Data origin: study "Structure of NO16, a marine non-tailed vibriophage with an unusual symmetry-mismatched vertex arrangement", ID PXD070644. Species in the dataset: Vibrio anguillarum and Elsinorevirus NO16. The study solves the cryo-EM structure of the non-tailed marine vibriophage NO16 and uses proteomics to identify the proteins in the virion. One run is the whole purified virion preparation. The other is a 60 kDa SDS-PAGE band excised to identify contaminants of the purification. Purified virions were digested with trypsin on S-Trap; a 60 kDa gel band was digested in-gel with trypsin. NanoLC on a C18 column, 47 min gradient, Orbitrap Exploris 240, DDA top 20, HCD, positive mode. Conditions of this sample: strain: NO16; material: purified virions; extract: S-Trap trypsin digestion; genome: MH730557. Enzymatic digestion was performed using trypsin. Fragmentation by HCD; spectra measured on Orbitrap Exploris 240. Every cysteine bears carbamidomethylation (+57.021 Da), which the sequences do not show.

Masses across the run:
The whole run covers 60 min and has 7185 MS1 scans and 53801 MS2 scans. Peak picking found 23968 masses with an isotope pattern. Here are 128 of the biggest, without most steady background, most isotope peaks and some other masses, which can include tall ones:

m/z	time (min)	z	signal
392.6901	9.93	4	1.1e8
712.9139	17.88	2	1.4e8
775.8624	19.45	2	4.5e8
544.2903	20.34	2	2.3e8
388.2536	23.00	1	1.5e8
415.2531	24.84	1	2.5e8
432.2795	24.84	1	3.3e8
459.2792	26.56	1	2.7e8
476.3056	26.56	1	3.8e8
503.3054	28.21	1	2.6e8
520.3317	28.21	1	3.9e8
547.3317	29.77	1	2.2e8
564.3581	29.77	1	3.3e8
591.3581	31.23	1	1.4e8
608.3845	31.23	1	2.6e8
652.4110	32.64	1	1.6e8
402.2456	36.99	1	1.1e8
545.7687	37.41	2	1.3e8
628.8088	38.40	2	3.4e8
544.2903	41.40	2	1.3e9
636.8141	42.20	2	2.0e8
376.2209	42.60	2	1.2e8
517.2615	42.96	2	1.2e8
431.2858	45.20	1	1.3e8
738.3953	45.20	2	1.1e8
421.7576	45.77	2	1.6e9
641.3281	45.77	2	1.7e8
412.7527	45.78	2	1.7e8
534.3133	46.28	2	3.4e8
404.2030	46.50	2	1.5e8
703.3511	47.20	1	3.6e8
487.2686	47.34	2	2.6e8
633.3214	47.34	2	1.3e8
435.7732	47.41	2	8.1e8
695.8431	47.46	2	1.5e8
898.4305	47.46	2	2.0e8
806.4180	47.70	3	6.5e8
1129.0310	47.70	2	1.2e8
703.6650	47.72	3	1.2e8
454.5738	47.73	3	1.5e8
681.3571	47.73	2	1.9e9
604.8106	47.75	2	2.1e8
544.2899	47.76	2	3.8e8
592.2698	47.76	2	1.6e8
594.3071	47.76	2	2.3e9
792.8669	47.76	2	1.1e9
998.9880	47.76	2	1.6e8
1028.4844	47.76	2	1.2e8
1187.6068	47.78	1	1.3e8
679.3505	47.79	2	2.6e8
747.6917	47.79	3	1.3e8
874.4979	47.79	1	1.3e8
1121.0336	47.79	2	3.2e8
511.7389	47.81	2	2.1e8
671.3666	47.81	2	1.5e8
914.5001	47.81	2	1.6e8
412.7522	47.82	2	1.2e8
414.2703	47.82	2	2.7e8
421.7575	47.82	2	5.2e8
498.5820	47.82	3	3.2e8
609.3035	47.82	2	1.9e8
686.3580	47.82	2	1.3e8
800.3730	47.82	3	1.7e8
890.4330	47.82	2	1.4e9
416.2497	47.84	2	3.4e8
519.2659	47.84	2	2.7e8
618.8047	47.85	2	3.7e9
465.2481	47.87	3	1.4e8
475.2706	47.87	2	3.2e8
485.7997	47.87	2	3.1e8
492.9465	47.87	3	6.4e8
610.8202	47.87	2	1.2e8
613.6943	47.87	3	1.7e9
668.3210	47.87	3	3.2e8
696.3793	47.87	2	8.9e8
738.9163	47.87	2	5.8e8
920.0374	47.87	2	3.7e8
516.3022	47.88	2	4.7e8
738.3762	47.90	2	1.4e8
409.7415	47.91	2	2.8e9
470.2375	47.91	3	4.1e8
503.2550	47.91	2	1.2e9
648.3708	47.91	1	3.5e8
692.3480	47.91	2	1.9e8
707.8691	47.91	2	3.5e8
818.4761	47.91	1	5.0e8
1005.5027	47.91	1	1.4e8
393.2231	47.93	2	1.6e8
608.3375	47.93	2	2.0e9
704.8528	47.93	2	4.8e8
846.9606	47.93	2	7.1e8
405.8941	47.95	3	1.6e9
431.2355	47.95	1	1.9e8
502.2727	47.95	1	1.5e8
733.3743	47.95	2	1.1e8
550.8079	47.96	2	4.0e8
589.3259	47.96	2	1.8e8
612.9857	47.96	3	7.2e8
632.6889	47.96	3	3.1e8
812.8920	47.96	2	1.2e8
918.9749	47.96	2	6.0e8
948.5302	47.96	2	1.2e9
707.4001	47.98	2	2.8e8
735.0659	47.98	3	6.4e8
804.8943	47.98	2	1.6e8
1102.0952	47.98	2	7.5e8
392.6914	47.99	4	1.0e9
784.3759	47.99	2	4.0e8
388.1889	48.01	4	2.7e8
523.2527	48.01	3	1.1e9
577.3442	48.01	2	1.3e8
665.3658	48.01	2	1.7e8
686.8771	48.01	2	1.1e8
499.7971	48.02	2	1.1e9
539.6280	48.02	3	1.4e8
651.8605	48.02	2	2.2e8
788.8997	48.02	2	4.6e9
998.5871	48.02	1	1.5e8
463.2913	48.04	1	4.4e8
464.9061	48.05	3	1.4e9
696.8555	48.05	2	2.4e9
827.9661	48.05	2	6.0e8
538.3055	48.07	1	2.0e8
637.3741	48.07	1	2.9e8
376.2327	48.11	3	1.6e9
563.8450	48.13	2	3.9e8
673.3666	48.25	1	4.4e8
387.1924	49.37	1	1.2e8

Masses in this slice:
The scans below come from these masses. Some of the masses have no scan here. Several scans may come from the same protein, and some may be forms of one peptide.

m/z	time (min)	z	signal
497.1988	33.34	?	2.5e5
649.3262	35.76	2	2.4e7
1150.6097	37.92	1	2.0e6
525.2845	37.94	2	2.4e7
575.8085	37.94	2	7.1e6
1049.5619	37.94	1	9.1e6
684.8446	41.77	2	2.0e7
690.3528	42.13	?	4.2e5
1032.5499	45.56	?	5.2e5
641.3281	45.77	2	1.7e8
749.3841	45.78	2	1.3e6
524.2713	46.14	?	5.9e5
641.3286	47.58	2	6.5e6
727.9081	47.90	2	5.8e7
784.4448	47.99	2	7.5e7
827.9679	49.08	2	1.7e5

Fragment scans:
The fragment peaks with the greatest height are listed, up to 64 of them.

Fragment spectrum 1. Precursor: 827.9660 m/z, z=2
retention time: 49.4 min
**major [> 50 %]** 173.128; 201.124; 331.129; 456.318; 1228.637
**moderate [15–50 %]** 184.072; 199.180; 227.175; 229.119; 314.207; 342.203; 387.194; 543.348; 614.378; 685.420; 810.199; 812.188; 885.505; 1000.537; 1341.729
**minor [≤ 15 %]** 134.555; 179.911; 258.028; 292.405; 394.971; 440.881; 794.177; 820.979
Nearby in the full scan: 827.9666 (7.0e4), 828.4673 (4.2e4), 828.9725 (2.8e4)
Call: SLLIDIDEAAASPVLK
Reliability: almost certain
Peaks accounted for:
a2 173.128
int(LL-CO) 199.180
b2 201.124
int(LL) 227.175
int(ID) 229.119
b3 314.207
int(LID) 342.203
y4 456.318
y5 543.348
y6 614.378
y7 685.420
y9 885.505
y10 1000.537
y12 1228.637
y13 1341.729

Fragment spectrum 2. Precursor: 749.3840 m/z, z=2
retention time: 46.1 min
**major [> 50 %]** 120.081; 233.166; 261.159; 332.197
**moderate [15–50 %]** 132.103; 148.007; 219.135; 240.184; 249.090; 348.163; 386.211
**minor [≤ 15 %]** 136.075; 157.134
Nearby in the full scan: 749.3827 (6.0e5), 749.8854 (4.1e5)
Call: LFALGTSNVQTM[+15.9949]SL
Reliability: more likely than not
Peaks accounted for:
imm F 120.081
y1 132.103
y2 219.135
a2 233.166
int(TM[+15.9949]) 249.090
b2 261.159
b3 332.197
y3-H2O 348.163

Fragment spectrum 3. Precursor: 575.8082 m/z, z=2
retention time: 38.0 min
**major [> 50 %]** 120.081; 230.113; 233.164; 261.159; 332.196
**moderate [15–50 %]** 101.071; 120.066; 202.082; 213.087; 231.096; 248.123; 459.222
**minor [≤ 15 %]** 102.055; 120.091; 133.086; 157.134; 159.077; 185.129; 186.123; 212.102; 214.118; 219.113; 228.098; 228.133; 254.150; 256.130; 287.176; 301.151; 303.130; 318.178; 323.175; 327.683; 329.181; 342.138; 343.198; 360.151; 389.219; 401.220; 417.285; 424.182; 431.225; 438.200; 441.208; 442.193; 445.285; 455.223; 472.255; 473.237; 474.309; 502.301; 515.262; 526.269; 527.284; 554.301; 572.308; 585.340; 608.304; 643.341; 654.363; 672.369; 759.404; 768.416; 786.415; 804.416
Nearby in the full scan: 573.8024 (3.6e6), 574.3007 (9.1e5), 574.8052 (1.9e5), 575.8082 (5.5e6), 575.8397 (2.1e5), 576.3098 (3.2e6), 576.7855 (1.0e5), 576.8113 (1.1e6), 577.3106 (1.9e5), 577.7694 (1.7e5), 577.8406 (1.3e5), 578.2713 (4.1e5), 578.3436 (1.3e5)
Call: LFALGTSNVQT
Reliability: almost certain
Peaks accounted for:
imm Q 101.071
y1-H2O 102.055
y1 120.066
imm F 120.081
int(AL-CO) 157.134
int(GT) 159.077
int(AL) 185.129
int(NV-CO) 186.123
int(SN) 202.082
int(NV) 214.118
int(FA) 219.113
int(VQ) 228.133
y2-H2O 230.113
y2-NH3 231.096
a2 233.164
y2 248.123
b2 261.159
int(SNV) 301.151
int(TSN) 303.130
y3-H2O 329.181
b3 332.196
int(ALGT) 343.198
int(GTSN) 360.151
int(FALG) 389.219
a4 417.285
b4 445.285
a5 474.309
b5 502.301
b6-H2O 585.340
b7-H2O 672.369
b8-H2O 786.415
b8 804.416

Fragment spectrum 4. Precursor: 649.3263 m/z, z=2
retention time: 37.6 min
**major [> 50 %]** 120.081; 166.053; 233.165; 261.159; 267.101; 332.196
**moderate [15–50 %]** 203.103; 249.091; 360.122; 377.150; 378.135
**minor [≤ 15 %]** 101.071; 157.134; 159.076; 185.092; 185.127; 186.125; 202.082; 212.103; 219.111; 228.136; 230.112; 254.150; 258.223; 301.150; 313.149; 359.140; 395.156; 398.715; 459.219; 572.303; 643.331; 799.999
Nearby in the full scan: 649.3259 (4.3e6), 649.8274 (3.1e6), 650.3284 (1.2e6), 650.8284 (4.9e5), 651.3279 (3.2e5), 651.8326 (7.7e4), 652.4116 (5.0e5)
Relative to scan 3, the neutral mass is about 147.04 Da heavier. Shared peaks include scan 3's b2 and b3. Moved by the same mass: that scan's y1 to 267.101 (y2 here), y2 to 395.156 (y3 here).
Call: LFALGTSNVQTM[+15.9949]
Reliability: highly likely
Peaks accounted for:
imm Q 101.071
imm F 120.081
int(AL-CO) 157.134
int(GT) 159.076
y1 166.053
int(AL) 185.127
int(SN) 202.082
y2-CH4SO 203.103
int(QT-H2O) 212.103
int(FA) 219.111
int(VQ) 228.136
int(QT) 230.112
a2 233.165
y2-H2O 249.091
b2 261.159
y2 267.101
int(SNV) 301.150
b3 332.196
y3-H2O 377.150
y3-NH3 378.135
y3 395.156

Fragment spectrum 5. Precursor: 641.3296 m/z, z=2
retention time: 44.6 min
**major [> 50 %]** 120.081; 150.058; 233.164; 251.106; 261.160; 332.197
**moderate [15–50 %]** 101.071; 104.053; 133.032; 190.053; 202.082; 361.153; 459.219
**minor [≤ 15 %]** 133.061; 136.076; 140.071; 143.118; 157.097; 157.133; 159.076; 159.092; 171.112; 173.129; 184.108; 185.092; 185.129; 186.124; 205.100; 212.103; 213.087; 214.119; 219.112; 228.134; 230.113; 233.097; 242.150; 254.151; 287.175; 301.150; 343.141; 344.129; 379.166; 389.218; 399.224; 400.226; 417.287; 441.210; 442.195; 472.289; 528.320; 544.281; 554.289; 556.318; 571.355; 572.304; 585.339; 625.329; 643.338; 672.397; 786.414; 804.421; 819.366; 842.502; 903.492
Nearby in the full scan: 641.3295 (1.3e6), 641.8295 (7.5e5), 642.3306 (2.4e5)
Compared with scan 4, the neutral mass is about 15.99 Da lighter. Recurring here: scan 4's b2 and b3. Shifted by that mass: that scan's y1 to 150.058, y2 to 251.106, y3 to 379.166.
Call: LFALGTSNVQTM
Reliability: almost certain
Peaks accounted for:
imm Q 101.071
imm M 104.053
imm F 120.081
int(LG-CO) 143.118
y1 150.058
int(AL-CO) 157.133
int(GT) 159.076
int(LG) 171.112
int(AL) 185.129
int(NV-CO) 186.124
int(SN) 202.082
int(QT-H2O) 212.103
int(NV) 214.119
int(FA) 219.112
int(VQ) 228.134
int(QT) 230.113
y2-H2O 233.097
a2 233.164
int(ALG) 242.150
y2 251.106
b2 261.160
int(SNV) 301.150
b3 332.197
y3-H2O 361.153
y3 379.166
int(FALG) 389.218
b6-H2O 585.339
b8-H2O 786.414
b8 804.421
y8-H2O 819.366
b9 903.492

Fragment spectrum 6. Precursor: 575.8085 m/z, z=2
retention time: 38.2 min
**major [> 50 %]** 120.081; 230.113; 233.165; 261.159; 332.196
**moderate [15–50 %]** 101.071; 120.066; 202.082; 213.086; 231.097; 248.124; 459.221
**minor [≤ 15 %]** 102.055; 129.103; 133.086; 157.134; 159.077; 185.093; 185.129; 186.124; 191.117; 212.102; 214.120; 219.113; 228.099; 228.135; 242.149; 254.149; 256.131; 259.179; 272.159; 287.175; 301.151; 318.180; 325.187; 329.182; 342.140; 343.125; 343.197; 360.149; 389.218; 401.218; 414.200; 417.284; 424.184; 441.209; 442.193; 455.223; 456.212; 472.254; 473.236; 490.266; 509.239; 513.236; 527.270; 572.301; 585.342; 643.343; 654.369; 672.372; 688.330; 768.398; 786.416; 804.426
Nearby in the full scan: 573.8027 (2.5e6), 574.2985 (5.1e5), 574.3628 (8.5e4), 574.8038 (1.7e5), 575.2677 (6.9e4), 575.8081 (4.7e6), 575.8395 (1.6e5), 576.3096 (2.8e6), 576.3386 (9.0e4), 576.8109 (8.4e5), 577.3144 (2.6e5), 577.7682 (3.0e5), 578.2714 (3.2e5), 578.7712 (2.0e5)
Same precursor as scan 3 and at about the same time. Recurring here: scan 3's b2, b3, b8, y1 and y2.
Call: LFALGTSNVQT
Reliability: almost certain
Peaks accounted for:
imm Q 101.071
y1-H2O 102.055
y1 120.066
imm F 120.081
int(AL-CO) 157.134
int(GT) 159.077
int(AL) 185.129
int(NV-CO) 186.124
int(FA-CO) 191.117
int(SN) 202.082
int(NV) 214.120
int(FA) 219.113
int(VQ) 228.135
y2-H2O 230.113
y2-NH3 231.097
a2 233.165
int(ALG) 242.149
y2 248.124
int(LGT-H2O) 254.149
b2 261.159
int(LGT) 272.159
int(SNV) 301.151
y3-H2O 329.182
b3 332.196
int(ALGT) 343.197
int(GTSN) 360.149
int(FALG) 389.218
b6-H2O 585.342
b7-H2O 672.372
y7-H2O 688.330
b8-H2O 786.416
b8 804.426

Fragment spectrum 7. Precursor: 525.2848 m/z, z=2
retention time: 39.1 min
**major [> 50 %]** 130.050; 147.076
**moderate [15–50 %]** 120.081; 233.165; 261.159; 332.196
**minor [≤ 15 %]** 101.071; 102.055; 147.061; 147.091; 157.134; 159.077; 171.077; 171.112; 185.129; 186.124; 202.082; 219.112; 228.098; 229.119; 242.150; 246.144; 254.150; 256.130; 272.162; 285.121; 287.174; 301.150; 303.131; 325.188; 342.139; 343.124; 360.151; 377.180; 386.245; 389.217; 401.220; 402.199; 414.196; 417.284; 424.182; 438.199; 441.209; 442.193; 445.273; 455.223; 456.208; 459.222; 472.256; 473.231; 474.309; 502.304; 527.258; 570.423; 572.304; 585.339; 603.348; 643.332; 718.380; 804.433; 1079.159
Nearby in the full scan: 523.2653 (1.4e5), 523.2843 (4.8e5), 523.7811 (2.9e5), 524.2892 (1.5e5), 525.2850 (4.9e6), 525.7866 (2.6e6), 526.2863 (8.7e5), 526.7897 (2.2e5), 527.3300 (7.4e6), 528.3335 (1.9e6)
Relative to scan 3, the neutral mass is about 101.05 Da lighter. The two peak together, so the shorter may have broken off the longer in the ion source. Shared peaks include that scan's b2, b3, b4, b5 and b8. Shifted by that mass: scan 3's y2 to 147.076 (y1 here).
Call: LFALGTSNVQ
Reliability: almost certain
Peaks accounted for:
imm Q 101.071
imm F 120.081
y1-NH3 130.050
y1 147.076
int(AL-CO) 157.134
int(GT) 159.077
int(LG) 171.112
int(AL) 185.129
int(SN) 202.082
int(FA) 219.112
y2-NH3 229.119
a2 233.165
int(ALG) 242.150
y2 246.144
int(LGT-H2O) 254.150
b2 261.159
int(LGT) 272.162
int(TSN-H2O) 285.121
int(SNV) 301.150
int(TSN) 303.131
b3 332.196
int(GTSN) 360.151
int(FALG) 389.217
int(TSNV) 402.199
a4 417.284
b4 445.273
a5 474.309
b5 502.304
b6-H2O 585.339
b6 603.348
y7 718.380
b8 804.433

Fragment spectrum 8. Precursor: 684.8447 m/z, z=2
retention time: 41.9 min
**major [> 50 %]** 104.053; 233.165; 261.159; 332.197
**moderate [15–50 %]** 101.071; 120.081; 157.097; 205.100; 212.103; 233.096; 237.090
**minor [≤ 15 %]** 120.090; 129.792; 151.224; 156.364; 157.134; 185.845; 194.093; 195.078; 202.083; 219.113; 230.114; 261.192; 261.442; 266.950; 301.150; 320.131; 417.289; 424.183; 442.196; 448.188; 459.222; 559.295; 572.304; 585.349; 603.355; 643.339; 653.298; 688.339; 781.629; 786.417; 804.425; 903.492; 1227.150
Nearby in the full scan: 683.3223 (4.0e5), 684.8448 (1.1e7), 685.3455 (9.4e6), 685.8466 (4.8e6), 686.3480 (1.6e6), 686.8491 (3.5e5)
Compared with scan 5, this peptide measures about 87.03 Da heavier. Recurring here: scan 5's b2, b3, b8 and b9. Moved by the same mass: scan 5's y1 to 237.090 (y2 here).
Call: LFALGTSNVQTMS
Reliability: almost certain
Peaks accounted for:
imm Q 101.071
imm M 104.053
imm F 120.081
int(SN) 202.083
int(TM-CO) 205.100
int(QT-H2O) 212.103
int(FA) 219.113
int(QT) 230.114
int(TM) 233.096
a2 233.165
y2 237.090
b2 261.159
int(SNV) 301.150
y3-H2O 320.131
b3 332.197
y4-H2O 448.188
b6 603.355
b8-H2O 786.417
b8 804.425
b9 903.492

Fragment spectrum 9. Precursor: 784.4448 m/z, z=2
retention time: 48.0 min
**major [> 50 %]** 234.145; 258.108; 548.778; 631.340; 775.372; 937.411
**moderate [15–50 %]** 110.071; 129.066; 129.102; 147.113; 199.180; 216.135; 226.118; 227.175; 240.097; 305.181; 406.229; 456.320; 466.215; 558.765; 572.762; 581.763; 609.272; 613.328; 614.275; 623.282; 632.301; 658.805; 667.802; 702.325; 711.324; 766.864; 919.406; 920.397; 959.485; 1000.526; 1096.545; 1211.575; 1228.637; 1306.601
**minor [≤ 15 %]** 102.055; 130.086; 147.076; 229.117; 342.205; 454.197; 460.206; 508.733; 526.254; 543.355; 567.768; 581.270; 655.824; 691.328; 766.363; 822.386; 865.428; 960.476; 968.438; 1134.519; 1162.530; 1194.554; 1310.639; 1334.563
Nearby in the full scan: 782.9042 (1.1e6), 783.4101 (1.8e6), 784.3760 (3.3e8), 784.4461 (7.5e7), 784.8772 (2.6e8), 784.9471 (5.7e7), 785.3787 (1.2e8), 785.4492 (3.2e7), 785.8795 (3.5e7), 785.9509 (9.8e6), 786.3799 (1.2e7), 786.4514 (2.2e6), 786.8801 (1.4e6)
Against scan 1, the neutral mass is about 87.04 Da lighter. The peaks in common include scan 1's y4, y5, y10 and y12.
Call: LLIDIDEAAASPVLK
Reliability: more likely than not
Peaks accounted for:
imm E 102.055
y1-H2O 129.102
y1-NH3 130.086
y1 147.113
a2 199.180
b2 227.175
y4 456.320
y5 543.355
y10 1000.526
y12 1228.637

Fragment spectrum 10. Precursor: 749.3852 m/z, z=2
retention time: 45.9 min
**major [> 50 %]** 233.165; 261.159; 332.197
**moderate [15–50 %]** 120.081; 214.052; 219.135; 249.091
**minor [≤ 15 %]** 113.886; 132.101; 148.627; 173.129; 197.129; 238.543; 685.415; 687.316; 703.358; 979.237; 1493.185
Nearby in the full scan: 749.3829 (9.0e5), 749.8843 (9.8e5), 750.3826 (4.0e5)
Call: LFALGTSNVQTM[+15.9949]SL
Reliability: more likely than not
Peaks accounted for:
imm F 120.081
y1 132.101
y2 219.135
a2 233.165
int(TM[+15.9949]) 249.091
b2 261.159
b3 332.197

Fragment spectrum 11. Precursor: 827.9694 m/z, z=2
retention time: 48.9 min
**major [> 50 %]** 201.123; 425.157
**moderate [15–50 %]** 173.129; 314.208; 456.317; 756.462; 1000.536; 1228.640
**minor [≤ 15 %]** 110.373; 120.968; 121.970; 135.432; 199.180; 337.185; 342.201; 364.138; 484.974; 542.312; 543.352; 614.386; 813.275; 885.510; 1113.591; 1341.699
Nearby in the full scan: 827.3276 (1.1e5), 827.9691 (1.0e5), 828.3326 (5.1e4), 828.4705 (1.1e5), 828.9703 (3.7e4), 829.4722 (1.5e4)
Same precursor as scan 1. Shared peaks include that scan's b3, y4, y5, y6, y9, y10, y12 and y13.
Call: SLLIDIDEAAASPVLK
Reliability: almost certain
Peaks accounted for:
a2 173.129
b2 201.123
b3 314.208
int(LID) 342.201
y4 456.317
b5 542.312
y5 543.352
y6 614.386
y8 756.462
y9 885.510
y10 1000.536
y12 1228.640
y13 1341.699

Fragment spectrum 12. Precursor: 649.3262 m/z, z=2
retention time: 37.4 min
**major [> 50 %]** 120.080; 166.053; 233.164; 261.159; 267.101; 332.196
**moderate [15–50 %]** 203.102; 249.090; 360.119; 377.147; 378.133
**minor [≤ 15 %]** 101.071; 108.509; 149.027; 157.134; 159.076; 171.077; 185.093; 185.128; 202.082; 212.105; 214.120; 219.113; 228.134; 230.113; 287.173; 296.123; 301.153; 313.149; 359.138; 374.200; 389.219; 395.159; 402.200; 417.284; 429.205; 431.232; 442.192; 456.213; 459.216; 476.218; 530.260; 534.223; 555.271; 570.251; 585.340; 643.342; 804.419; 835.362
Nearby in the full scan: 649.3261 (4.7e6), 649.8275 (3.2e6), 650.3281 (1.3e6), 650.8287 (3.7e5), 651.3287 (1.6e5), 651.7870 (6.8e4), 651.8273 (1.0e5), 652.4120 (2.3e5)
Same precursor as scan 4 and at about the same time. Recurring here: that scan's b2, b3, y1, y2 and y3.
Call: LFALGTSNVQTM[+15.9949]
Reliability: almost certain
Peaks accounted for:
imm Q 101.071
imm F 120.080
int(AL-CO) 157.134
int(GT) 159.076
y1 166.053
int(AL) 185.128
int(SN) 202.082
y2-CH4SO 203.102
int(QT-H2O) 212.105
int(NV) 214.120
int(FA) 219.113
int(VQ) 228.134
int(QT) 230.113
a2 233.164
y2-H2O 249.090
b2 261.159
y2 267.101
int(SNV) 301.153
b3 332.196
y3-H2O 377.147
y3-NH3 378.133
int(FALG) 389.219
y3 395.159
int(TSNV) 402.200
y4-H2O 476.218
b6-H2O 585.340
b8 804.419
y8-H2O 835.362

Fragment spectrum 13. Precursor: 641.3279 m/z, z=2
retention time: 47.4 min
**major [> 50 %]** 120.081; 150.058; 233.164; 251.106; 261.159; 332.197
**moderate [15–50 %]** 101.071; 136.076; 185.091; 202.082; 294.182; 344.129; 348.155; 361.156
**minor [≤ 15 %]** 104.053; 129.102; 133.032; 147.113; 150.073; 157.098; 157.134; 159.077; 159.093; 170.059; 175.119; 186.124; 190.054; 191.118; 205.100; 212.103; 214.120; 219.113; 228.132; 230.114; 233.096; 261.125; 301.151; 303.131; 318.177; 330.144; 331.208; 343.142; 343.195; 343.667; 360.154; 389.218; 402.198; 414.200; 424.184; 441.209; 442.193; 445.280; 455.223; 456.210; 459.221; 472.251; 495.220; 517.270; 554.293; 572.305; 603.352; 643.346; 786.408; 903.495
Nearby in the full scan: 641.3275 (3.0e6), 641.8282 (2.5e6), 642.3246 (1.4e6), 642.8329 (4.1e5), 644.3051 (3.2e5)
The same precursor as scan 5, but 3 min later. The peaks in common include that scan's b2, b3, b9, y1 and y2.
Call: LFALGTSNVQTM
Reliability: almost certain
Peaks accounted for:
imm Q 101.071
imm M 104.053
imm F 120.081
y1 150.058
int(GT) 159.077
int(NV-CO) 186.124
int(FA-CO) 191.118
int(SN) 202.082
int(QT-H2O) 212.103
int(NV) 214.120
int(FA) 219.113
int(VQ) 228.132
int(QT) 230.114
y2-H2O 233.096
a2 233.164
y2 251.106
b2 261.159
int(SNV) 301.151
int(TSN) 303.131
b3 332.197
int(ALGT) 343.195
int(GTSN) 360.154
y3-H2O 361.156
int(FALG) 389.218
int(TSNV) 402.198
b4 445.280
b6 603.352
b8-H2O 786.408
b9 903.495

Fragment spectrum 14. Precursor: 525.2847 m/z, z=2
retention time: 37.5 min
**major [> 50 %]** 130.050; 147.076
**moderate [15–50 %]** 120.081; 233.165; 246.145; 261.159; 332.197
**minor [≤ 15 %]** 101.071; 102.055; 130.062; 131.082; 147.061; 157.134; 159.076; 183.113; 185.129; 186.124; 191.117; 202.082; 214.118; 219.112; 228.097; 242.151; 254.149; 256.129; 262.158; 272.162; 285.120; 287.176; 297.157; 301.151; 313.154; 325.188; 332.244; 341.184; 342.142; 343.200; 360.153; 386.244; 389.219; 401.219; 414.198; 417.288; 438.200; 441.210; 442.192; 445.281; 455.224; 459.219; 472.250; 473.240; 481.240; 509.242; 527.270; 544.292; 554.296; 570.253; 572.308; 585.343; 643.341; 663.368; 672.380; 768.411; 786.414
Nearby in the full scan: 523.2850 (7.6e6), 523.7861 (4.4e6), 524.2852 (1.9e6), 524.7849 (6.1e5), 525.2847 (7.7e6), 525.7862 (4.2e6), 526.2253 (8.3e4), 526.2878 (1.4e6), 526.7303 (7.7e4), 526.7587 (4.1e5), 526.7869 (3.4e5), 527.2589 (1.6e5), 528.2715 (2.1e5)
Same precursor as scan 7, but 2 min earlier. Shared peaks include that scan's b2, b3, b4, y1 and y2.
Call: LFALGTSNVQ
Reliability: almost certain
Peaks accounted for:
imm Q 101.071
imm F 120.081
y1-NH3 130.050
int(GT-CO) 131.082
y1 147.076
int(AL-CO) 157.134
int(GT) 159.076
int(AL) 185.129
int(NV-CO) 186.124
int(FA-CO) 191.117
int(SN) 202.082
int(NV) 214.118
int(FA) 219.112
a2 233.165
int(ALG) 242.151
y2 246.145
int(LGT-H2O) 254.149
b2 261.159
int(LGT) 272.162
int(SNV) 301.151
b3 332.197
int(ALGT) 343.200
int(GTSN) 360.153
int(FALG) 389.219
a4 417.288
b4 445.281
b6-H2O 585.343
b8-H2O 786.414

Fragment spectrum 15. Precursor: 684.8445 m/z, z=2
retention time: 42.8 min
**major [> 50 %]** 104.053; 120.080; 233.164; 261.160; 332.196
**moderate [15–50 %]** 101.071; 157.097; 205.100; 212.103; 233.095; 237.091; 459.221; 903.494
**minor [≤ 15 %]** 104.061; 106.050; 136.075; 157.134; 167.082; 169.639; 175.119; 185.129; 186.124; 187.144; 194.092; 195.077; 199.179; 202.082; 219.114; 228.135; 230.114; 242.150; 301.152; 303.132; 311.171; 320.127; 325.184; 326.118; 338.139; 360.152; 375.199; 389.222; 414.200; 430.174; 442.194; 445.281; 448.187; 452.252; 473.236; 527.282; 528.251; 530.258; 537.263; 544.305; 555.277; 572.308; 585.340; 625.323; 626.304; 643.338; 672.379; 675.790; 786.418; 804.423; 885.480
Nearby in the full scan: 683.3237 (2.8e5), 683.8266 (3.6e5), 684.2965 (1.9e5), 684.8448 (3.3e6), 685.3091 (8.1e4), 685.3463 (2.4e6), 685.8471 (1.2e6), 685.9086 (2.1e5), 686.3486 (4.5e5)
Same precursor as scan 8. The peaks in common include that scan's b2, b3, b8, b9 and y2.
Call: LFALGTSNVQTMS
Reliability: almost certain
Peaks accounted for:
imm Q 101.071
imm M 104.053
y1 106.050
imm F 120.080
int(AL-CO) 157.134
int(AL) 185.129
int(SN) 202.082
int(TM-CO) 205.100
int(QT-H2O) 212.103
int(FA) 219.114
int(VQ) 228.135
int(QT) 230.114
int(TM) 233.095
a2 233.164
y2 237.091
int(ALG) 242.150
b2 261.160
int(SNV) 301.152
int(TSN) 303.132
y3-H2O 320.127
b3 332.196
y3 338.139
int(GTSN) 360.152
int(FALG) 389.222
b4 445.281
y4-H2O 448.187
b6-H2O 585.340
b8-H2O 786.418
b8 804.423
b9-H2O 885.480
b9 903.494

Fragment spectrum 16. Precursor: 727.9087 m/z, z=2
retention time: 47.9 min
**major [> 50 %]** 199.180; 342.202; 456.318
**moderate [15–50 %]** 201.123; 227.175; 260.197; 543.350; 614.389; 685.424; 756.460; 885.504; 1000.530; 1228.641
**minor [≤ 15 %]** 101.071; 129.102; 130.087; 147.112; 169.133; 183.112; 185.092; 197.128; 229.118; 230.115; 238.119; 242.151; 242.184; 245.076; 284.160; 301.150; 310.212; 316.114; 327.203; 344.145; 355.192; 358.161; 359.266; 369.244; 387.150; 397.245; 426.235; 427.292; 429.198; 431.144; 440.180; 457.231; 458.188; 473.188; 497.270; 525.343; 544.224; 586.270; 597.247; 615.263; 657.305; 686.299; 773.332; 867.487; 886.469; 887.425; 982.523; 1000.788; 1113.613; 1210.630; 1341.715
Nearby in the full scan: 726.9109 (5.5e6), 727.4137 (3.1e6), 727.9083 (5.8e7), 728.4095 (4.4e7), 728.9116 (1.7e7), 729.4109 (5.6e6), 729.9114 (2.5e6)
Against scan 1, the neutral mass is about 200.11 Da lighter. The peaks in common include scan 1's y4, y5, y6, y7, y9, y10, y12 and y13.
Call: LIDIDEAAASPVLK
Reliability: almost certain
Peaks accounted for:
y1-H2O 129.102
y1-NH3 130.087
y1 147.112
int(PV-CO) 169.133
int(SP) 185.092
int(PV) 197.128
a2 199.180
int(ID-CO) 201.123
b2 227.175
int(ID) 229.118
int(AAS) 230.115
y2-H2O 242.184
int(DE) 245.076
y2 260.197
int(SPV) 284.160
int(AAAS) 301.150
int(PVL) 310.212
int(DEA) 316.114
b3 342.202
int(DID) 344.145
int(IDE) 358.161
y3 359.266
int(DEAA) 387.150
int(SPVL) 397.245
int(IDEA) 429.198
y4 456.318
int(IDID) 457.231
int(DIDE) 473.188
y5-H2O 525.343
y5 543.350
y6 614.389
y7 685.424
y8 756.460
y9-H2O 867.487
y9 885.504
y10-H2O 982.523
y10 1000.530
y11 1113.613
y12-H2O 1210.630
y12 1228.641
y13 1341.715

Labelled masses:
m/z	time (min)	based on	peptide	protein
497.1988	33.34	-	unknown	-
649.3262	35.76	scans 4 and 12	LFALGTSNVQTM[+15.9949]	Viral coat protein P2 N-terminal domain-containing protein (A0AAW4ARE3)
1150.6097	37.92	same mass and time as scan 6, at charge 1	LFALGTSNVQT	Viral coat protein P2 N-terminal domain-containing protein (A0AAW4ARE3)
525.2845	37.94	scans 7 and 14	LFALGTSNVQ	Viral coat protein P2 N-terminal domain-containing protein (A0AAW4ARE3)
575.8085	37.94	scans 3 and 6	LFALGTSNVQT	Viral coat protein P2 N-terminal domain-containing protein (A0AAW4ARE3)
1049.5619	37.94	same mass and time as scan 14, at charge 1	LFALGTSNVQ	Viral coat protein P2 N-terminal domain-containing protein (A0AAW4ARE3)
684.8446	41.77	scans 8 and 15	LFALGTSNVQTMS	Viral coat protein P2 N-terminal domain-containing protein (A0AAW4ARE3)
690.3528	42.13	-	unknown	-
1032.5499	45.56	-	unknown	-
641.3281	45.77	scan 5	LFALGTSNVQTM	Viral coat protein P2 N-terminal domain-containing protein (A0AAW4ARE3)
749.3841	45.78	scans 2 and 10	LFALGTSNVQTM[+15.9949]SL (uncertain)	Viral coat protein P2 N-terminal domain-containing protein (A0AAW4ARE3), if the peptide is right
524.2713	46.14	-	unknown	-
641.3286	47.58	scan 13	LFALGTSNVQTM	Viral coat protein P2 N-terminal domain-containing protein (A0AAW4ARE3)
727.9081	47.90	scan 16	LIDIDEAAASPVLK	Viral coat protein P2 N-terminal domain-containing protein (A0AAW4ARE3)
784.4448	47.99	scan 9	LLIDIDEAAASPVLK (uncertain)	Viral coat protein P2 N-terminal domain-containing protein (A0AAW4ARE3), if the peptide is right
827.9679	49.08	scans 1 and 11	SLLIDIDEAAASPVLK	Viral coat protein P2 N-terminal domain-containing protein (A0AAW4ARE3)

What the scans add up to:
- Scans 1, 3, 4, 5, 6, 7, 8, 11, 12, 13, 14, 15 and 16: 6 peptides of Viral coat protein P2 N-terminal domain-containing protein (EAY07_15855, A0AAW4ARE3). These scans cover residues 100-127 of its 265 residues. Scans 2, 9 and 10 may belong here too.